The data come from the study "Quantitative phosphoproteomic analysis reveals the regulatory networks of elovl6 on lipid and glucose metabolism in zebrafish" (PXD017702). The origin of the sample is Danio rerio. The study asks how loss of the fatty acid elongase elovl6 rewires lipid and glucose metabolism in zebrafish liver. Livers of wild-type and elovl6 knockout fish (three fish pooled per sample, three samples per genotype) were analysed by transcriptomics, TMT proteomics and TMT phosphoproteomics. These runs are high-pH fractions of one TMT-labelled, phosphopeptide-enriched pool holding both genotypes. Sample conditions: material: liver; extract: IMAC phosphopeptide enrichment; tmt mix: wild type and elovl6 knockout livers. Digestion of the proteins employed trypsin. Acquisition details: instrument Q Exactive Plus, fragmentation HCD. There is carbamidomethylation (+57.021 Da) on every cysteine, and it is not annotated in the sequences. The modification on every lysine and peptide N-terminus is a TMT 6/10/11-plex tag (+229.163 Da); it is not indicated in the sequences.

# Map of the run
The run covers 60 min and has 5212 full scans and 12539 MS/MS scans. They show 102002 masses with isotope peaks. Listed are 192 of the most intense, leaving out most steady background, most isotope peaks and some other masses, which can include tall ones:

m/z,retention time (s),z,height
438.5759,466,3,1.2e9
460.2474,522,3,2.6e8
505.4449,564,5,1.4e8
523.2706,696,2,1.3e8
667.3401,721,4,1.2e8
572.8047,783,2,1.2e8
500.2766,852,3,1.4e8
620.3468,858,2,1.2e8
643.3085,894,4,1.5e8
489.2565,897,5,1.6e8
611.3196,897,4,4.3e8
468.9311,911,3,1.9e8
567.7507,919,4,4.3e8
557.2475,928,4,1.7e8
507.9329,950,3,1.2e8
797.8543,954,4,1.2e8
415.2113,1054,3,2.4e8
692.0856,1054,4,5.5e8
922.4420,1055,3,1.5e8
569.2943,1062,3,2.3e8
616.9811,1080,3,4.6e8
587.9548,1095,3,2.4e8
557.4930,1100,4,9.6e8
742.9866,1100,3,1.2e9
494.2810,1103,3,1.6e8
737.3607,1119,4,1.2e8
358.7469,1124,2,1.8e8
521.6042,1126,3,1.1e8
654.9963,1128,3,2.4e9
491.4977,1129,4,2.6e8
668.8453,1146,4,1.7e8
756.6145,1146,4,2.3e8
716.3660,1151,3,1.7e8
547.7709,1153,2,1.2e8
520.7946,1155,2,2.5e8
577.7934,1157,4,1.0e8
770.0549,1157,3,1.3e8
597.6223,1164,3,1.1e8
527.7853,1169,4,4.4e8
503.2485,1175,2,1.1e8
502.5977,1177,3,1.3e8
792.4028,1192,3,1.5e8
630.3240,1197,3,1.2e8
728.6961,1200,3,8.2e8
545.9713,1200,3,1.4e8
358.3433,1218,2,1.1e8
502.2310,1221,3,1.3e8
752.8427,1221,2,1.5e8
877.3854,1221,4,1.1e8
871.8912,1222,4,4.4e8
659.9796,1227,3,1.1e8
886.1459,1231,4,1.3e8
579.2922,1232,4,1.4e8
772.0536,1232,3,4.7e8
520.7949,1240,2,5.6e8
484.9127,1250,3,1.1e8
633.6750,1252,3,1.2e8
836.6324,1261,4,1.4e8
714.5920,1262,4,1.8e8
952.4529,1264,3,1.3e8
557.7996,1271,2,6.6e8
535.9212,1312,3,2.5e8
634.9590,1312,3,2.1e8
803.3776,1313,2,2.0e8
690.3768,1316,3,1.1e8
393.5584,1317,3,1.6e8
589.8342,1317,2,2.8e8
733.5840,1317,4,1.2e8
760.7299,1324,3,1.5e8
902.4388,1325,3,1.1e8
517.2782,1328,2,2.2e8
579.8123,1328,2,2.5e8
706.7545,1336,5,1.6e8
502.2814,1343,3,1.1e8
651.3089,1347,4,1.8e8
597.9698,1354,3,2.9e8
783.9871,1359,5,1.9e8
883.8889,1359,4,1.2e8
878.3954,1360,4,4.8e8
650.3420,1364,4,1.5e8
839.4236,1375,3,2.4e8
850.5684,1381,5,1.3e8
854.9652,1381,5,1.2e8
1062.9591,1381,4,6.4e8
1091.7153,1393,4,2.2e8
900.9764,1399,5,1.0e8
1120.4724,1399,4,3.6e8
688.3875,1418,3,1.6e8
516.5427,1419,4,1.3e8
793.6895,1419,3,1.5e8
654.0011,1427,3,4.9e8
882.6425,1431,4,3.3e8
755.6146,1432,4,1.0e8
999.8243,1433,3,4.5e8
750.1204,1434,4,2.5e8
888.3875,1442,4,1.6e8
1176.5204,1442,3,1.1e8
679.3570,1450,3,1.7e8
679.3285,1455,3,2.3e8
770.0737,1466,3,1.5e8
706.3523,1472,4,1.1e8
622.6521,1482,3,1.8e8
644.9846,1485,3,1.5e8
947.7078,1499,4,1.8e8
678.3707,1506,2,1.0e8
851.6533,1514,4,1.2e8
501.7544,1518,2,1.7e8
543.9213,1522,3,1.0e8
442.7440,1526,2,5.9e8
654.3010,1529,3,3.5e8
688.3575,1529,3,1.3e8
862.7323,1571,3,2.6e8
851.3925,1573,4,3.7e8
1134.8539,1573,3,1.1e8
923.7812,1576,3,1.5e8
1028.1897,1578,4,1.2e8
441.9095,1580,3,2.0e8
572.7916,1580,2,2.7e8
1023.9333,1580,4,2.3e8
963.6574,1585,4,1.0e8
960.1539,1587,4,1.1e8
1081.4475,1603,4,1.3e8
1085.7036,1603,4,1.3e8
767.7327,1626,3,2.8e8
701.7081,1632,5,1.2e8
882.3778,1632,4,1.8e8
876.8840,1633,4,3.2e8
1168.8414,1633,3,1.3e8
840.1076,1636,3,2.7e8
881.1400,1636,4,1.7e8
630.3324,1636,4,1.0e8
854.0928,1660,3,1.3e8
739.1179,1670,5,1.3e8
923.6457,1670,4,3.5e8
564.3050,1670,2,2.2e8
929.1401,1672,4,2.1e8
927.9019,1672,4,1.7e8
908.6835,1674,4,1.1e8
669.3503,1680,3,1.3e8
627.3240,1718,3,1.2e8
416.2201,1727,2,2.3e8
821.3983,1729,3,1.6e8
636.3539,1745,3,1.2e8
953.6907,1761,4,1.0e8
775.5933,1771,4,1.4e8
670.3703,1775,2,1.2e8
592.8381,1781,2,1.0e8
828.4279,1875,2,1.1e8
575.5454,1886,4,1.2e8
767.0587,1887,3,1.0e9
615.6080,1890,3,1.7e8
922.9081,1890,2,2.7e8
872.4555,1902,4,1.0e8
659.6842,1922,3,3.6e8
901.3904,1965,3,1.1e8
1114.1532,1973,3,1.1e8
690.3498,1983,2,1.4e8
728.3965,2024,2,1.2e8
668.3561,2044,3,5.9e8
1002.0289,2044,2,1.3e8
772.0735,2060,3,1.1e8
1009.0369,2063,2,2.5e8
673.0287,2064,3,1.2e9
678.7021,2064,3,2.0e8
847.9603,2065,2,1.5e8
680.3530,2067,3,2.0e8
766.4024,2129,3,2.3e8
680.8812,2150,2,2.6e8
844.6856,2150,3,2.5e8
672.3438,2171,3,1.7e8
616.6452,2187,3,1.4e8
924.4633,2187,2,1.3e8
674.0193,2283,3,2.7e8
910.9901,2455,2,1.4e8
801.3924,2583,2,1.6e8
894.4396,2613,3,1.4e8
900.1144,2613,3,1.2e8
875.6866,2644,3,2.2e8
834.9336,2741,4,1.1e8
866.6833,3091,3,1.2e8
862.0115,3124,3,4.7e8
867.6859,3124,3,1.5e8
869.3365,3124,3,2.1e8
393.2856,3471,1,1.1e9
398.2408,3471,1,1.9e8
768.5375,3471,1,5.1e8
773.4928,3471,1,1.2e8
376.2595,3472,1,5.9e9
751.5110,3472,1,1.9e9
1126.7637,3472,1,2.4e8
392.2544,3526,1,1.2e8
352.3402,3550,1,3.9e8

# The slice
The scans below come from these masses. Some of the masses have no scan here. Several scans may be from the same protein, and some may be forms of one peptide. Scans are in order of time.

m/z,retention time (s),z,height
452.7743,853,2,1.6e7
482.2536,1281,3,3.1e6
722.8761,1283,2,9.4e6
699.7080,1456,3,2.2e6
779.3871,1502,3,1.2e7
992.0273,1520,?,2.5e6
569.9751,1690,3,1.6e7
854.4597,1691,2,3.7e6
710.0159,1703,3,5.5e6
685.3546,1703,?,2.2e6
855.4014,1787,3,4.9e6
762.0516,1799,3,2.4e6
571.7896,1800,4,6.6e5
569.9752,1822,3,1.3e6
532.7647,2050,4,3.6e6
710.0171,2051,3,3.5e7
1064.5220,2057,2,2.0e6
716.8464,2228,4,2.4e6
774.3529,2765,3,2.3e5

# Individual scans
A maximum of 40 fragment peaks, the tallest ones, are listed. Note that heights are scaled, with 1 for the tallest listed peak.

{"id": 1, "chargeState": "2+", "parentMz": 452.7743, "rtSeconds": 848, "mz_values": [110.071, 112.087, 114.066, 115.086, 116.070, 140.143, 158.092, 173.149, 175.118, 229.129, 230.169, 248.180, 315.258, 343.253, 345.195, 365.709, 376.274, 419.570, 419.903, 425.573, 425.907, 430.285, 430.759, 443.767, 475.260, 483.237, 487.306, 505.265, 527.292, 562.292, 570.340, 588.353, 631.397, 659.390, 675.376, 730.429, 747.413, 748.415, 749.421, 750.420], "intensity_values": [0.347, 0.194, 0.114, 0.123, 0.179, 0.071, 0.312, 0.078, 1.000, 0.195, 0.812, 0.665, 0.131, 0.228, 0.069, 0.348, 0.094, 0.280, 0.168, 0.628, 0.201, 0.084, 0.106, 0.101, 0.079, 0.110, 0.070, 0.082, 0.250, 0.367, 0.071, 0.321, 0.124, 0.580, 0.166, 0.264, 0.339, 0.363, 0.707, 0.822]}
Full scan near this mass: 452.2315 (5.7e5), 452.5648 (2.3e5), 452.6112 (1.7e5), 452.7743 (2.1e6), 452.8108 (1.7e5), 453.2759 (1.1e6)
Ion assignments: 175.118 is y1, 475.260 is y5, 562.292 is y6, 343.253 is b1, 430.285 is b2, 487.306 is b3, 588.353 is b4, 659.390 is b5, 730.429 is b6, 158.092 is y1-NH3, 229.129 is y2-NH3, 570.340 is b4-H2O, 315.258 is a1, 631.397 is a5, 443.767 is p-H2O²⁺, 112.087 is immonium R-NH3, 230.169 is whole tag
Plausible peptides: {"LSGTAAR": "99%"}
Protein: A disintegrin and metalloproteinase domain 17a (adam17a, Q6PFU9)

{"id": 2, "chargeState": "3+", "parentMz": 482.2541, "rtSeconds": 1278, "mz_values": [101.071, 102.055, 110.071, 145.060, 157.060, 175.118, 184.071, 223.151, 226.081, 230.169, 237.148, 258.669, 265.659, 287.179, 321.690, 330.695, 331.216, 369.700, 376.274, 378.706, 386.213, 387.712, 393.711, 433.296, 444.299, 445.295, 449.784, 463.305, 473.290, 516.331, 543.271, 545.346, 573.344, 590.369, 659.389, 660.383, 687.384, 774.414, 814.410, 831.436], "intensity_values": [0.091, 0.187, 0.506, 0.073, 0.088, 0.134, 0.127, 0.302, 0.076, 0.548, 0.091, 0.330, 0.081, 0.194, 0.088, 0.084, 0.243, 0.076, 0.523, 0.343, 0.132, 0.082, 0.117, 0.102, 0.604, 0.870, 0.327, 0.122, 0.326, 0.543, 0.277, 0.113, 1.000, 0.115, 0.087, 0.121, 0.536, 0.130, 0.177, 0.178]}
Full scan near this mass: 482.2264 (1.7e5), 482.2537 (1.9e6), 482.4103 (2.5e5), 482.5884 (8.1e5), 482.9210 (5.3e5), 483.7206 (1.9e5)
Ion assignments: 376.274 is y1, 543.271 is y2, 331.216 is b1, 444.299 is b2, 573.344 is b3, 687.384 is b4, 774.414 is b5, 831.436 is b6, 445.295 is y2-H3PO4, 223.151 is y2-H3PO4²⁺, 516.331 is y3-H3PO4, 258.669 is y3-H3PO4²⁺, 287.179 is y4-H3PO4²⁺, 660.383 is y5-H3PO4, 330.695 is y5-H3PO4²⁺, 814.410 is b6-NH3, 545.346 is a3, 659.389 is a4, 145.060 is int. SG, 102.055 is immonium E, 230.169 is whole tag
Plausible peptides: {"TLENSGAS[+79.9663]K": "99%"}
Protein: G-protein coupled receptor 39 (gpr39, A0A8M1PCV4)

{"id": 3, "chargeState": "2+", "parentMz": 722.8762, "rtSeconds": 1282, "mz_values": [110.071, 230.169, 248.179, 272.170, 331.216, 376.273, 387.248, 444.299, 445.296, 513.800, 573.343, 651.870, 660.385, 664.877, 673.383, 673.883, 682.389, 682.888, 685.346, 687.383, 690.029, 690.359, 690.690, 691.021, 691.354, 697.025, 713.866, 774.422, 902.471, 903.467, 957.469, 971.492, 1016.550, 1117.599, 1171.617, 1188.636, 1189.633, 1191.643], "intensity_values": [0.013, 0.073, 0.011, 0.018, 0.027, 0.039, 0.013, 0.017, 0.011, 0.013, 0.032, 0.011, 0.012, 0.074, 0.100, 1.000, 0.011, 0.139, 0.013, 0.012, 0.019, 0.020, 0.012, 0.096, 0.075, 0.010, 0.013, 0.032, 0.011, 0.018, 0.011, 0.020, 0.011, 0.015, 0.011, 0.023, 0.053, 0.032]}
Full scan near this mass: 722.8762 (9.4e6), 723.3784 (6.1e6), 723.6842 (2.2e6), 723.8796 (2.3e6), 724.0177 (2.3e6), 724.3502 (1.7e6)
Same neutral mass as scan 2, at another charge and at about the same time. The peaks in common include that scan's b1, b2, b3, b4, b5 and y1.
Ion assignments: 376.273 is y1, 331.216 is b1, 444.299 is b2, 573.343 is b3, 687.383 is b4, 774.422 is b5, 902.471 is b7, 445.296 is y2-H3PO4, 660.385 is y5-H3PO4, 903.467 is y7-H3PO4, 1016.550 is y8-H3PO4, 971.492 is b8-H3PO4, 673.883 is p-H3PO4²⁺, 713.866 is p-H2O²⁺, 230.169 is whole tag
Plausible peptides: {"TLENSGAS[+79.9663]K": "95%"}
Protein: G-protein coupled receptor 39 (gpr39, A0A8M1PCV4)

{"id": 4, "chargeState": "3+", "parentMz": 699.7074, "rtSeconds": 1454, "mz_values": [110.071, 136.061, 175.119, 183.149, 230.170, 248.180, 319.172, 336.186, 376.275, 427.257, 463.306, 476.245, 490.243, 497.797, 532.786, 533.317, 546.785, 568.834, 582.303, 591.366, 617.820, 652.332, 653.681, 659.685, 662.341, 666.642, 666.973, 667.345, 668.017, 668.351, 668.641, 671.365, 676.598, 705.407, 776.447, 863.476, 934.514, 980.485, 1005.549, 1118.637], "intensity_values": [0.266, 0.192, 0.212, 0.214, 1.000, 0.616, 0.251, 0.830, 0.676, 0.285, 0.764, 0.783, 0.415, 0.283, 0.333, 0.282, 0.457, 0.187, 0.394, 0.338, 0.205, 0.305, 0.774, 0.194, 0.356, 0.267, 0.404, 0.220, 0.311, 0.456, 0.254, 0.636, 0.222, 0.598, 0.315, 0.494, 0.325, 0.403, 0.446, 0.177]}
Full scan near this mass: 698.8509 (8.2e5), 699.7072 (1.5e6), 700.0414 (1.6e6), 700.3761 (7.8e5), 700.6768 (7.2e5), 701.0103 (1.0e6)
Ion assignments: 376.275 is y1, 463.306 is y2, 591.366 is y3, 705.407 is y4, 776.447 is y5, 863.476 is y6, 934.514 is y7, 1005.549 is y8, 1118.637 is y9, 490.243 is b6²⁺, 546.785 is b7²⁺, 582.303 is b8²⁺, 617.820 is b9²⁺, 671.365 is b4-H3PO4, 336.186 is b4-H3PO4²⁺, 497.797 is b7-H3PO4²⁺, 533.317 is b8-H3PO4²⁺, 568.834 is b9-H3PO4²⁺, 652.332 is b10-H2O²⁺, 230.170 is whole tag
Plausible peptides: {"RESS[+79.9663]PIIAASANQSK": "90%", "RES[+79.9663]SPIIAASANQSK": "5%"}
Protein: Signal-induced proliferation-associated 1-like 3 (sipa1l3, A0A8M2BKX6)

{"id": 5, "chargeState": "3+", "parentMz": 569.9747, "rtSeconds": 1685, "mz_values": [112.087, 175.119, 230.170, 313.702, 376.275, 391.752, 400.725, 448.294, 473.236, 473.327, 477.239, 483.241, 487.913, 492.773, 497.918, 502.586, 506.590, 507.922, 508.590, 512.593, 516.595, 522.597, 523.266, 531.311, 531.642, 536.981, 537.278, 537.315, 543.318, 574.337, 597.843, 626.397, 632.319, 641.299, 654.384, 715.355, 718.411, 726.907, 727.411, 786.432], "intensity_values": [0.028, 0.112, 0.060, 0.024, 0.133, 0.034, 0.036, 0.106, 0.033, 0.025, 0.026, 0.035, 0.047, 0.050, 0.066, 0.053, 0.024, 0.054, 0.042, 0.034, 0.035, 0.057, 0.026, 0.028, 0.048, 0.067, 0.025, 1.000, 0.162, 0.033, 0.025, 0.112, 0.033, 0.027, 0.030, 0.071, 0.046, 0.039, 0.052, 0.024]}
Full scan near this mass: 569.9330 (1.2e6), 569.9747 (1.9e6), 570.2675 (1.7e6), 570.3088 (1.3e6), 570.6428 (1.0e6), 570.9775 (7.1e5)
Ion assignments: 175.119 is y1, 626.397 is y5, 313.702 is y5²⁺, 391.752 is y6²⁺, 448.294 is y7²⁺, 632.319 is b4, 715.355 is b5-H3PO4, 492.773 is b7-H3PO4²⁺, 597.843 is b9-H3PO4²⁺, 654.384 is b10-H3PO4²⁺, 718.411 is b11-H3PO4²⁺, 537.315 is p-H3PO4³⁺, 112.087 is immonium R-NH3, 230.170 is whole tag
Plausible peptides: {"SSNNT[+79.9663]LRPLLQR": "85%", "S[+79.9663]SNNTLRPLLQR": "10%"}
Protein: G-protein coupled receptor 39 (gpr39, A0A8M1PCV4)

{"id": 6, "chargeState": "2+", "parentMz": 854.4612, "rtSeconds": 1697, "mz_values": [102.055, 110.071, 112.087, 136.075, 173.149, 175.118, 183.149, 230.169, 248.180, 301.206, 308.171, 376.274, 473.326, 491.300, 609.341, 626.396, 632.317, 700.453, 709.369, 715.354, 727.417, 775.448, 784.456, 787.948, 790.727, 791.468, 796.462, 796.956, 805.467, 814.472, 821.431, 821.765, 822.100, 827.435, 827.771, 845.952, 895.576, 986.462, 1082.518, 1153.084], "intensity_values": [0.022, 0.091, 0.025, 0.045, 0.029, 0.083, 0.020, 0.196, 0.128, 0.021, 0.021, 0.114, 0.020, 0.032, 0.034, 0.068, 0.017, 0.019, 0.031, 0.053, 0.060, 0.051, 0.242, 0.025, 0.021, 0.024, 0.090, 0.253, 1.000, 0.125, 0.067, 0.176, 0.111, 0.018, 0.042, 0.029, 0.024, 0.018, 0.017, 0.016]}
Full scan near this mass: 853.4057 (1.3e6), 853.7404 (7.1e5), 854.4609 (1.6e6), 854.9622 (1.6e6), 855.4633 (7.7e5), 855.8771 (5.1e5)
Same neutral mass as scan 5, at another charge and at about the same time. Recurring here: scan 5's b4, y1 and y5.
Ion assignments: 175.118 is y1, 626.396 is y5, 895.576 is y7, 632.317 is b4, 1082.518 is b7, 715.354 is b5-H3PO4, 805.467 is p-H3PO4²⁺, 112.087 is immonium R-NH3, 230.169 is whole tag
Plausible peptides: {"SSNNT[+79.9663]LRPLLQR": "80%"}
Protein: G-protein coupled receptor 39 (gpr39, A0A8M1PCV4), if the peptide is right

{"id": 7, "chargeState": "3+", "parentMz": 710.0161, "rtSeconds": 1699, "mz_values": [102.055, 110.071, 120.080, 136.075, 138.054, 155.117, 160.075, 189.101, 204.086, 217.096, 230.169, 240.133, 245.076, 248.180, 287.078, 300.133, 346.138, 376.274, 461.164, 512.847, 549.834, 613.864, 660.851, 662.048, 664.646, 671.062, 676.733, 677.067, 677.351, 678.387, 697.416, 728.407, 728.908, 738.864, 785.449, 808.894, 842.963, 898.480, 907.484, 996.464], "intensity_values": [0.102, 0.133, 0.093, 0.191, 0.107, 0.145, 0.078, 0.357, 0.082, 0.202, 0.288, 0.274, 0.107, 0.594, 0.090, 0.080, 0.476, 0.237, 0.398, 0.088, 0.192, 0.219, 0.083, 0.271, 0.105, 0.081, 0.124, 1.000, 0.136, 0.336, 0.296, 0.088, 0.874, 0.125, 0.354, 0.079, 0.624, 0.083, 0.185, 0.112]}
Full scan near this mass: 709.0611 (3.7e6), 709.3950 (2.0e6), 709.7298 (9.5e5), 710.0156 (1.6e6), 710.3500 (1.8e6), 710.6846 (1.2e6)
Ion assignments: 376.274 is y1, 697.416 is y4, 677.351 is p-H3PO4³⁺, 102.055 is immonium E, 110.071 is immonium H, 120.080 is immonium F, 230.169 is whole tag
Plausible peptides: {"SFEDLTEQAT[+79.9663]PSHK": "40%", "S[+79.9663]FEDLTEQATPSHK": "10%", "SFEDLT[+79.9663]EQATPSHK": "10%"}
Protein: A disintegrin and metalloproteinase domain 17a (adam17a, Q6PFU9), if the peptide is right

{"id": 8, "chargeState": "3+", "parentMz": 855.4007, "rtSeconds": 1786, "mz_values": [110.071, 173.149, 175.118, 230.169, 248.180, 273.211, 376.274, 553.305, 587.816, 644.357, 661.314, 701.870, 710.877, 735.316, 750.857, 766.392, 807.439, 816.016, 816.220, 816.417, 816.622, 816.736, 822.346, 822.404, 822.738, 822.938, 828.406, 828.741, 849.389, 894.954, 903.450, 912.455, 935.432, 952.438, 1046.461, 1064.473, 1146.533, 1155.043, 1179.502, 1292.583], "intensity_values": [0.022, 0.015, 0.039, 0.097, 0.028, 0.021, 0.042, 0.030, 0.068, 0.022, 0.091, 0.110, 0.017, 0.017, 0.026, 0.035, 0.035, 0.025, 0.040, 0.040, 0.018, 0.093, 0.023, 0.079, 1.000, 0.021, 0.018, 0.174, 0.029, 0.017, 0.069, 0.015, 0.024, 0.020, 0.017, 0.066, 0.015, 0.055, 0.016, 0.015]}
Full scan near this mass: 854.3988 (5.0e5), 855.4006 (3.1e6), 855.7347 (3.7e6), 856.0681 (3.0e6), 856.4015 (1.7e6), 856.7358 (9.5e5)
Ion assignments: 175.118 is y1, 735.316 is y8, 822.346 is y9, 935.432 is y10, 1064.473 is y11, 1179.502 is y12, 1292.583 is y13, 952.438 is y16²⁺, 661.314 is b4, 553.305 is b6²⁺, 750.857 is b9²⁺, 1046.461 is y11-H2O, 903.450 is y16-H3PO4²⁺, 587.816 is b7-H3PO4²⁺, 644.357 is b8-H3PO4²⁺, 701.870 is b9-H3PO4²⁺, 766.392 is b10-H3PO4²⁺, 822.938 is b11-H3PO4²⁺, 894.954 is b13-H3PO4²⁺, 822.738 is p-H3PO4³⁺, 849.389 is p-H2O³⁺, 230.169 is whole tag
Plausible peptides: {"GMQDSKS[+79.9663]LDEISGACGGGTR": "90%", "GMQDS[+79.9663]KSLDEISGACGGGTR": "5%"}
Protein: BLOC-1 related complex subunit 6 (borcs6, Q1LVE2)

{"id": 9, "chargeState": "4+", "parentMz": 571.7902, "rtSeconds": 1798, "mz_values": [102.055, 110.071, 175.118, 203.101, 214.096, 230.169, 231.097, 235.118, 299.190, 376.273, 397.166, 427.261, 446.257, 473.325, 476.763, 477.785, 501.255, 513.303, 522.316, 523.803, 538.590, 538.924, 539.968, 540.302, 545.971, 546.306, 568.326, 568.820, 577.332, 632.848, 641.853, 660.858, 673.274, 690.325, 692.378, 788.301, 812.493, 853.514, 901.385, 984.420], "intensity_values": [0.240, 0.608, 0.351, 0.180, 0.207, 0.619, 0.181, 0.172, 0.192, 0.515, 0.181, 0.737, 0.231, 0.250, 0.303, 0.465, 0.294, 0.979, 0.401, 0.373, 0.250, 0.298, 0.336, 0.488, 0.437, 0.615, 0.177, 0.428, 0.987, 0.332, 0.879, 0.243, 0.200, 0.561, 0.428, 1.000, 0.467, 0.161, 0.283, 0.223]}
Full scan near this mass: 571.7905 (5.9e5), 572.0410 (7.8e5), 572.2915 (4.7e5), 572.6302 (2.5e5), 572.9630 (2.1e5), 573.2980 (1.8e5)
Ion assignments: 175.118 is y1, 853.514 is y5, 427.261 is y5²⁺, 477.785 is y6²⁺, 513.303 is y7²⁺, 577.332 is y8²⁺, 641.853 is y9²⁺, 692.378 is y10²⁺, 397.166 is b1, 673.274 is b3, 788.301 is b4, 901.385 is b5, 568.326 is y8-H2O²⁺, 568.820 is y8-NH3²⁺, 632.848 is y9-H2O²⁺, 446.257 is b2-H3PO4, 690.325 is b4-H3PO4, 984.420 is b6-H2O, 203.101 is int. TE-CO, 231.097 is int. TE, 102.055 is immonium E, 110.071 is immonium H, 230.169 is whole tag
Plausible peptides: {"S[+79.9663]FEDLTEQATPSHKR": "99%"}
Protein: A disintegrin and metalloproteinase domain 17a (adam17a, Q6PFU9)

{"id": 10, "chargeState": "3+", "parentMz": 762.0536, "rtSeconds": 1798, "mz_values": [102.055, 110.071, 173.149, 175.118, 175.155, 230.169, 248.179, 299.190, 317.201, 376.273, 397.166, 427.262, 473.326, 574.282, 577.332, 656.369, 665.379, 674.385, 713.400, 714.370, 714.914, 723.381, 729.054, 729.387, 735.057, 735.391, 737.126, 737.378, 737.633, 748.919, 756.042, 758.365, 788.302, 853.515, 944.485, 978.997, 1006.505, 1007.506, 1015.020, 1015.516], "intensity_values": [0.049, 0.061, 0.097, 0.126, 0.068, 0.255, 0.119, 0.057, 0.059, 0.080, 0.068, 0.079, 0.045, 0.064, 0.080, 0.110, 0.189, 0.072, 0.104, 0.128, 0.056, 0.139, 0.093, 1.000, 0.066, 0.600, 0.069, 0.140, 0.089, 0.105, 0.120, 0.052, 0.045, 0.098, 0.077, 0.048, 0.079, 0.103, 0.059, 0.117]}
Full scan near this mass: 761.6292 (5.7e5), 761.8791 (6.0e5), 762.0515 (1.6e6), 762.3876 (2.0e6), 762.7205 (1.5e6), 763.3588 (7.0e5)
The same neutral mass as scan 9, in a different charge state and at about the same time. The peaks in common include scan 9's b1, b4, y1, y5, y5²⁺ and y8²⁺.
Ion assignments: 175.118 is y1, 853.515 is y5, 427.262 is y5²⁺, 577.332 is y8²⁺, 748.919 is y11²⁺, 944.485 is y14²⁺, 397.166 is b1, 788.302 is b4, 729.387 is p-H3PO4³⁺, 756.042 is p-H2O³⁺, 102.055 is immonium E, 110.071 is immonium H, 230.169 is whole tag
Plausible peptides: {"S[+79.9663]FEDLTEQATPSHKR": "90%"}
Protein: A disintegrin and metalloproteinase domain 17a (adam17a, Q6PFU9)

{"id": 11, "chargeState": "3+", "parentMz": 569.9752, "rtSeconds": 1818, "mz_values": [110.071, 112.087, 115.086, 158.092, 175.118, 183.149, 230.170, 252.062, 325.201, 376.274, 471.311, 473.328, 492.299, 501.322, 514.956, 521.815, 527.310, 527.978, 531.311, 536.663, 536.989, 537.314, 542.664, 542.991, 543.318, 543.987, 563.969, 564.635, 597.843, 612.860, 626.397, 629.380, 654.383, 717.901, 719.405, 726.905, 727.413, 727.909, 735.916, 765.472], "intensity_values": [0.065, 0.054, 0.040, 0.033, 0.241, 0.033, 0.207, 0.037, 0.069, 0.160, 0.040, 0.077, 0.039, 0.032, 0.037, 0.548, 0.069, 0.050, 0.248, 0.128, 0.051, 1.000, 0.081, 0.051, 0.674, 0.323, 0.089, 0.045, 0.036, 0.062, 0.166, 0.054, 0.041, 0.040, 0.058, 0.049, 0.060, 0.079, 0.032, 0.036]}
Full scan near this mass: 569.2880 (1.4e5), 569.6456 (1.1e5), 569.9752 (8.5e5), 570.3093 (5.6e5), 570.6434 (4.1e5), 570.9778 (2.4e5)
Ion assignments: 175.118 is y1, 626.397 is y5, 612.860 is y10²⁺, 158.092 is y1-NH3, 765.472 is y6-NH3, 597.843 is b9-H3PO4²⁺, 654.383 is b10-H3PO4²⁺, 537.314 is p-H3PO4³⁺, 563.969 is p-H2O³⁺, 112.087 is immonium R-NH3, 230.170 is whole tag
Plausible peptides: {"SS[+79.9663]NNTLRPLLQR": "50%", "S[+79.9663]SNNTLRPLLQR": "35%"}
Protein: G-protein coupled receptor 39 (gpr39, A0A8M1PCV4)

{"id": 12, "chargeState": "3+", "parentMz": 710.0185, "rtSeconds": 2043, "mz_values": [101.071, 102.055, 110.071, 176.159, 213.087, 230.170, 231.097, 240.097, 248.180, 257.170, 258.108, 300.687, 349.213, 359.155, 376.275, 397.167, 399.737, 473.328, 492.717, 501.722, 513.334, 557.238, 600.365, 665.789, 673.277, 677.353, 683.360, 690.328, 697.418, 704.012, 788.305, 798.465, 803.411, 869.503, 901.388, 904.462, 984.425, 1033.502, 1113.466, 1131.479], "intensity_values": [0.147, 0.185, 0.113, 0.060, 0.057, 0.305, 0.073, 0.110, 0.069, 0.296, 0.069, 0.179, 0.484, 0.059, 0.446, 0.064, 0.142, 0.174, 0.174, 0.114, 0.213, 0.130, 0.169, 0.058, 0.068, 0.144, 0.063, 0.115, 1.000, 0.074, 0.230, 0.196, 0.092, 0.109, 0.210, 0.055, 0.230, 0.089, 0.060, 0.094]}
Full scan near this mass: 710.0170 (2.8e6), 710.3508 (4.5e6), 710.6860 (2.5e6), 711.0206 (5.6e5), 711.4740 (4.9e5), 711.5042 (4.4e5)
Against scan 9, this peptide measures about 156.10 Da lighter. The peaks in common include scan 9's b1, b3, b4 and b5. Shifted by that mass, divided by the ion's charge: that scan's y5 to 697.418 (y4 here), y5²⁺ to 349.213 (y4²⁺ here), y6²⁺ to 399.737 (y5²⁺ here).
Ion assignments: 376.275 is y1, 513.334 is y2, 257.170 is y2²⁺, 600.365 is y3, 300.687 is y3²⁺, 697.418 is y4, 349.213 is y4²⁺, 798.465 is y5, 399.737 is y5²⁺, 869.503 is y6, 397.167 is b1, 673.277 is b3, 788.305 is b4, 901.388 is b5, 1131.479 is b7, 690.328 is b4-H3PO4, 803.411 is b5-H3PO4, 904.462 is b6-H3PO4, 984.425 is b6-H2O, 1033.502 is b7-H3PO4, 1113.466 is b7-H2O, 677.353 is p-H3PO4³⁺, 704.012 is p-H2O³⁺, 213.087 is int. TE-H2O, 231.097 is int. TE, 240.097 is int. EQ-H2O, 258.108 is int. EQ, 359.155 is int. TEQ, 101.071 is immonium Q, 102.055 is immonium E, 110.071 is immonium H, 230.170 is whole tag
Plausible peptides: {"S[+79.9663]FEDLTEQATPSHK": "99%"}
Protein: A disintegrin and metalloproteinase domain 17a (adam17a, Q6PFU9)

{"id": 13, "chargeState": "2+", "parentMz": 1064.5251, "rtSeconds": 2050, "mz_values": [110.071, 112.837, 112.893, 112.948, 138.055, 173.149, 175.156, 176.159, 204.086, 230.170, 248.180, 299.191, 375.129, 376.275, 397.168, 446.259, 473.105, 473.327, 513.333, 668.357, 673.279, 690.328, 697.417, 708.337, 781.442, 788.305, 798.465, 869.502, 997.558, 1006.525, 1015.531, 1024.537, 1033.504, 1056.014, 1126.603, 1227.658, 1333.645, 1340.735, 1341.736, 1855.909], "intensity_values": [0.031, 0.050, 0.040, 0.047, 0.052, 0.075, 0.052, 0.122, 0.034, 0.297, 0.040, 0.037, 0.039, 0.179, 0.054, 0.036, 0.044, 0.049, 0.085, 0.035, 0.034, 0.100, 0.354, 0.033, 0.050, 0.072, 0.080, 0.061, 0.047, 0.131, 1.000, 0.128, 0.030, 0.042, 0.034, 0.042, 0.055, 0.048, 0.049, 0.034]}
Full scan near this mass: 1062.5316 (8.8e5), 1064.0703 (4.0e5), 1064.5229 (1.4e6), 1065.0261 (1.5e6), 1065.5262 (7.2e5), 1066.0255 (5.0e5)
The same neutral mass as scan 12, at another charge and at about the same time. Recurring here: scan 12's b1, b3, b4, y1, y2, y4, y5 and y6.
Ion assignments: 376.275 is y1, 513.333 is y2, 697.417 is y4, 798.465 is y5, 869.502 is y6, 997.558 is y7, 1126.603 is y8, 1227.658 is y9, 1340.735 is y10, 397.168 is b1, 673.279 is b3, 788.305 is b4, 781.442 is y5-NH3, 446.259 is b2-H3PO4, 690.328 is b4-H3PO4, 1033.504 is b7-H3PO4, 1333.645 is b10-H3PO4, 1015.531 is p-H3PO4²⁺, 1056.014 is p-NH3²⁺, 110.071 is immonium H, 230.170 is whole tag, 1341.736 is y10 isotope
Plausible peptides: {"S[+79.9663]FEDLTEQATPSHK": "99%"}
Protein: A disintegrin and metalloproteinase domain 17a (adam17a, Q6PFU9)

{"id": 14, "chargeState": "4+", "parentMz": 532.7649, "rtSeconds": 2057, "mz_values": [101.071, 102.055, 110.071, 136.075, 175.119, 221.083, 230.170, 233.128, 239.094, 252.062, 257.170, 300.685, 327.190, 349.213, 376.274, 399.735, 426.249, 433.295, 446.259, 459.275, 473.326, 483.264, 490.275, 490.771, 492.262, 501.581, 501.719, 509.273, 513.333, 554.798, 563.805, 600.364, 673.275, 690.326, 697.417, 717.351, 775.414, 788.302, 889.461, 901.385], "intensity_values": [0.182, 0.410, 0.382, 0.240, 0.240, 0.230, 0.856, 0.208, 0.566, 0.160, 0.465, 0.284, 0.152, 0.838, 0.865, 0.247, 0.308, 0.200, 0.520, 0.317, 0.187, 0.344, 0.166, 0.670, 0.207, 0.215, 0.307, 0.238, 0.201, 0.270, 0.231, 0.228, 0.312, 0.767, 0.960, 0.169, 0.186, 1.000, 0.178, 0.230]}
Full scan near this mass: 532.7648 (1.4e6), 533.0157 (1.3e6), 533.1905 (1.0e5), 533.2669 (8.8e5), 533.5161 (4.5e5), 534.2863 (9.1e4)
The same neutral mass as scan 12, in a different charge state and at about the same time. The peaks in common include that scan's y1, y2, y2²⁺, y3, y3²⁺, y4, y4²⁺ and y5²⁺.
Ion assignments: 376.274 is y1, 513.333 is y2, 257.170 is y2²⁺, 600.364 is y3, 300.685 is y3²⁺, 697.417 is y4, 349.213 is y4²⁺, 399.735 is y5²⁺, 563.805 is y8²⁺, 673.275 is b3, 788.302 is b4, 901.385 is b5, 426.249 is y6-H2O²⁺, 490.275 is y7-H2O²⁺, 490.771 is y7-NH3²⁺, 554.798 is y8-H2O²⁺, 446.259 is b2-H3PO4, 690.326 is b4-H3PO4, 101.071 is immonium Q, 102.055 is immonium E, 110.071 is immonium H, 230.170 is whole tag
Plausible peptides: {"S[+79.9663]FEDLTEQATPSHK": "99%"}
Protein: A disintegrin and metalloproteinase domain 17a (adam17a, Q6PFU9)

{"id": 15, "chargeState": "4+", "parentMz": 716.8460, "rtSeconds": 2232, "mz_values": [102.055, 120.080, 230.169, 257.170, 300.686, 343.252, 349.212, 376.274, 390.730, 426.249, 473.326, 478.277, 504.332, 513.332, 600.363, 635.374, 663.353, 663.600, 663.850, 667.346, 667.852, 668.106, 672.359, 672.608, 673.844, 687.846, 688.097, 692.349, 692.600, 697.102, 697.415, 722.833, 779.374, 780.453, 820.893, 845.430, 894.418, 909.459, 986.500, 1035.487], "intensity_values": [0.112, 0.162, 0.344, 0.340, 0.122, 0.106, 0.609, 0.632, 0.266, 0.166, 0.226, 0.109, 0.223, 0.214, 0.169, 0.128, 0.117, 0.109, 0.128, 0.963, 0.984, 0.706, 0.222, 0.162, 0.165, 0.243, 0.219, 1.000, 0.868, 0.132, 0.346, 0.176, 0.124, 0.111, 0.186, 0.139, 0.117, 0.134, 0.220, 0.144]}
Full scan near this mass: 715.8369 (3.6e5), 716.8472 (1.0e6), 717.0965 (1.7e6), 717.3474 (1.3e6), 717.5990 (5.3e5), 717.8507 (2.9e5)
Against scan 13, the neutral mass is about 736.32 Da heavier. Shared peaks include that scan's y1, y2 and y4.
Ion assignments: 376.274 is y1, 513.332 is y2, 257.170 is y2²⁺, 600.363 is y3, 300.686 is y3²⁺, 697.415 is y4, 349.212 is y4²⁺, 343.252 is b1, 722.833 is b11²⁺, 779.374 is b12²⁺, 894.418 is b14²⁺, 780.453 is y5-H3PO4, 390.730 is y5-H3PO4²⁺, 426.249 is y6-H3PO4²⁺, 478.277 is b8-H3PO4²⁺, 673.844 is b11-H3PO4²⁺, 820.893 is b13-H2O²⁺, 845.430 is b14-H3PO4²⁺, 909.459 is b15-H3PO4²⁺, 1035.487 is b17-H3PO4²⁺, 692.349 is p-H3PO4⁴⁺, 102.055 is immonium E, 120.080 is immonium F, 230.169 is whole tag, 692.600 is p-H3PO4⁴⁺ isotope
Plausible peptides: {"LS[+79.9663]GTAARSFEDLTEQAT[+79.9663]PSHK": "55%", "LSGTAARS[+79.9663]FEDLTEQAT[+79.9663]PSHK": "20%", "LSGT[+79.9663]AARSFEDLTEQAT[+79.9663]PSHK": "20%"}
Protein: A disintegrin and metalloproteinase domain 17a (adam17a, Q6PFU9)

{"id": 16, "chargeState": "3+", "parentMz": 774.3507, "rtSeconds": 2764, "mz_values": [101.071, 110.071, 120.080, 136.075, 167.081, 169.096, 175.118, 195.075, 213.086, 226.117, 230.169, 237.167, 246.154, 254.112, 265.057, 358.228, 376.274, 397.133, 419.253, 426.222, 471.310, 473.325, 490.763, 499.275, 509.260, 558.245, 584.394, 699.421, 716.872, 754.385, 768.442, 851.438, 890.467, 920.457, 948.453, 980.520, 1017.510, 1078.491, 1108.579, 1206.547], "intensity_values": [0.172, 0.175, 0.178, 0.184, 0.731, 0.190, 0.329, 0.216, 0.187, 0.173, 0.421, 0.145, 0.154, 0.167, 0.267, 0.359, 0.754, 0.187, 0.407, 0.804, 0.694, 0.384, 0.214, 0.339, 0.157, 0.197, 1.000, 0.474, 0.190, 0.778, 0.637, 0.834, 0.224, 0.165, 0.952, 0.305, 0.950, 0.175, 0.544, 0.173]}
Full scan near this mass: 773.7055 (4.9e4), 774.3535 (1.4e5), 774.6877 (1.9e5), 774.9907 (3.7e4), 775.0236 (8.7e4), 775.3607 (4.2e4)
Ion assignments: 175.118 is y1, 246.154 is y2, 754.385 is y6, 851.438 is y7, 426.222 is y7²⁺, 558.245 is y9²⁺, 358.228 is b2, 471.310 is b3, 584.394 is b4, 699.421 is b5, 1078.491 is b8, 1206.547 is b9, 920.457 is y8-H3PO4, 1017.510 is y9-H3PO4, 509.260 is y9-H3PO4²⁺, 768.442 is b6-H3PO4, 980.520 is b8-H3PO4, 1108.579 is b9-H3PO4, 213.086 is int. PD, 226.117 is int. QP, 265.057 is int. S[+79.9663]P, 101.071 is immonium Q, 120.080 is immonium F, 136.075 is immonium Y, 230.169 is whole tag
Plausible peptides: {"GALLDS[+79.9663]PDQPS[+79.9663]PPTFYAR": "99%"}
Protein: Uncharacterized protein wu:fb55g09 (wu:fb55g09, A0A8M1Q6W1)

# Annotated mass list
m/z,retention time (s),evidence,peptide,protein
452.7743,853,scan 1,LSGTAAR,adam17a
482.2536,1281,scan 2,TLENSGAS[+79.9663]K,gpr39
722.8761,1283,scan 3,TLENSGAS[+79.9663]K,gpr39
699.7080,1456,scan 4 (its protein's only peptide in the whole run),RESS[+79.9663]PIIAASANQSK (site uncertain),sipa1l3 (rests on one peptide)
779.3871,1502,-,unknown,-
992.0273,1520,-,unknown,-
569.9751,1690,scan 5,SSNNT[+79.9663]LRPLLQR (site uncertain),gpr39
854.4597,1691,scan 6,SSNNT[+79.9663]LRPLLQR (uncertain),"gpr39, if the peptide is right"
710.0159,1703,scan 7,SFEDLTEQAT[+79.9663]PSHK (only a guess),"adam17a, if the peptide is right"
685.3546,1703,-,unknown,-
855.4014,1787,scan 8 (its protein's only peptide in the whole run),GMQDSKS[+79.9663]LDEISGACGGGTR (site uncertain),borcs6 (rests on one peptide)
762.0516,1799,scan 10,S[+79.9663]FEDLTEQATPSHKR,adam17a
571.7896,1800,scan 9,S[+79.9663]FEDLTEQATPSHKR,adam17a
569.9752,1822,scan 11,SS[+79.9663]NNTLRPLLQR (site uncertain),gpr39
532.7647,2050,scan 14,S[+79.9663]FEDLTEQATPSHK,adam17a
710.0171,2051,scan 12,S[+79.9663]FEDLTEQATPSHK,adam17a
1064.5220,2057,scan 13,S[+79.9663]FEDLTEQATPSHK,adam17a
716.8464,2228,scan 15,LS[+79.9663]GTAARSFEDLTEQAT[+79.9663]PSHK (site uncertain),adam17a
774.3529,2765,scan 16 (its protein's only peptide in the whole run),GALLDS[+79.9663]PDQPS[+79.9663]PPTFYAR,wu:fb55g09 (rests on one peptide)

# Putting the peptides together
- Scans 1, 9, 10, 12, 13, 14 and 15: 4 peptides of A disintegrin and metalloproteinase domain 17a (adam17a, Q6PFU9). These scans cover residues 806-827 of its 842 residues. Scan 7 may belong here too.
- Scans 2, 3, 5 and 11: 2 peptides of G-protein coupled receptor 39 (gpr39, A0A8M1PCV4). These scans cover residues 342-362 of its 440 residues. Scan 6 may belong here too.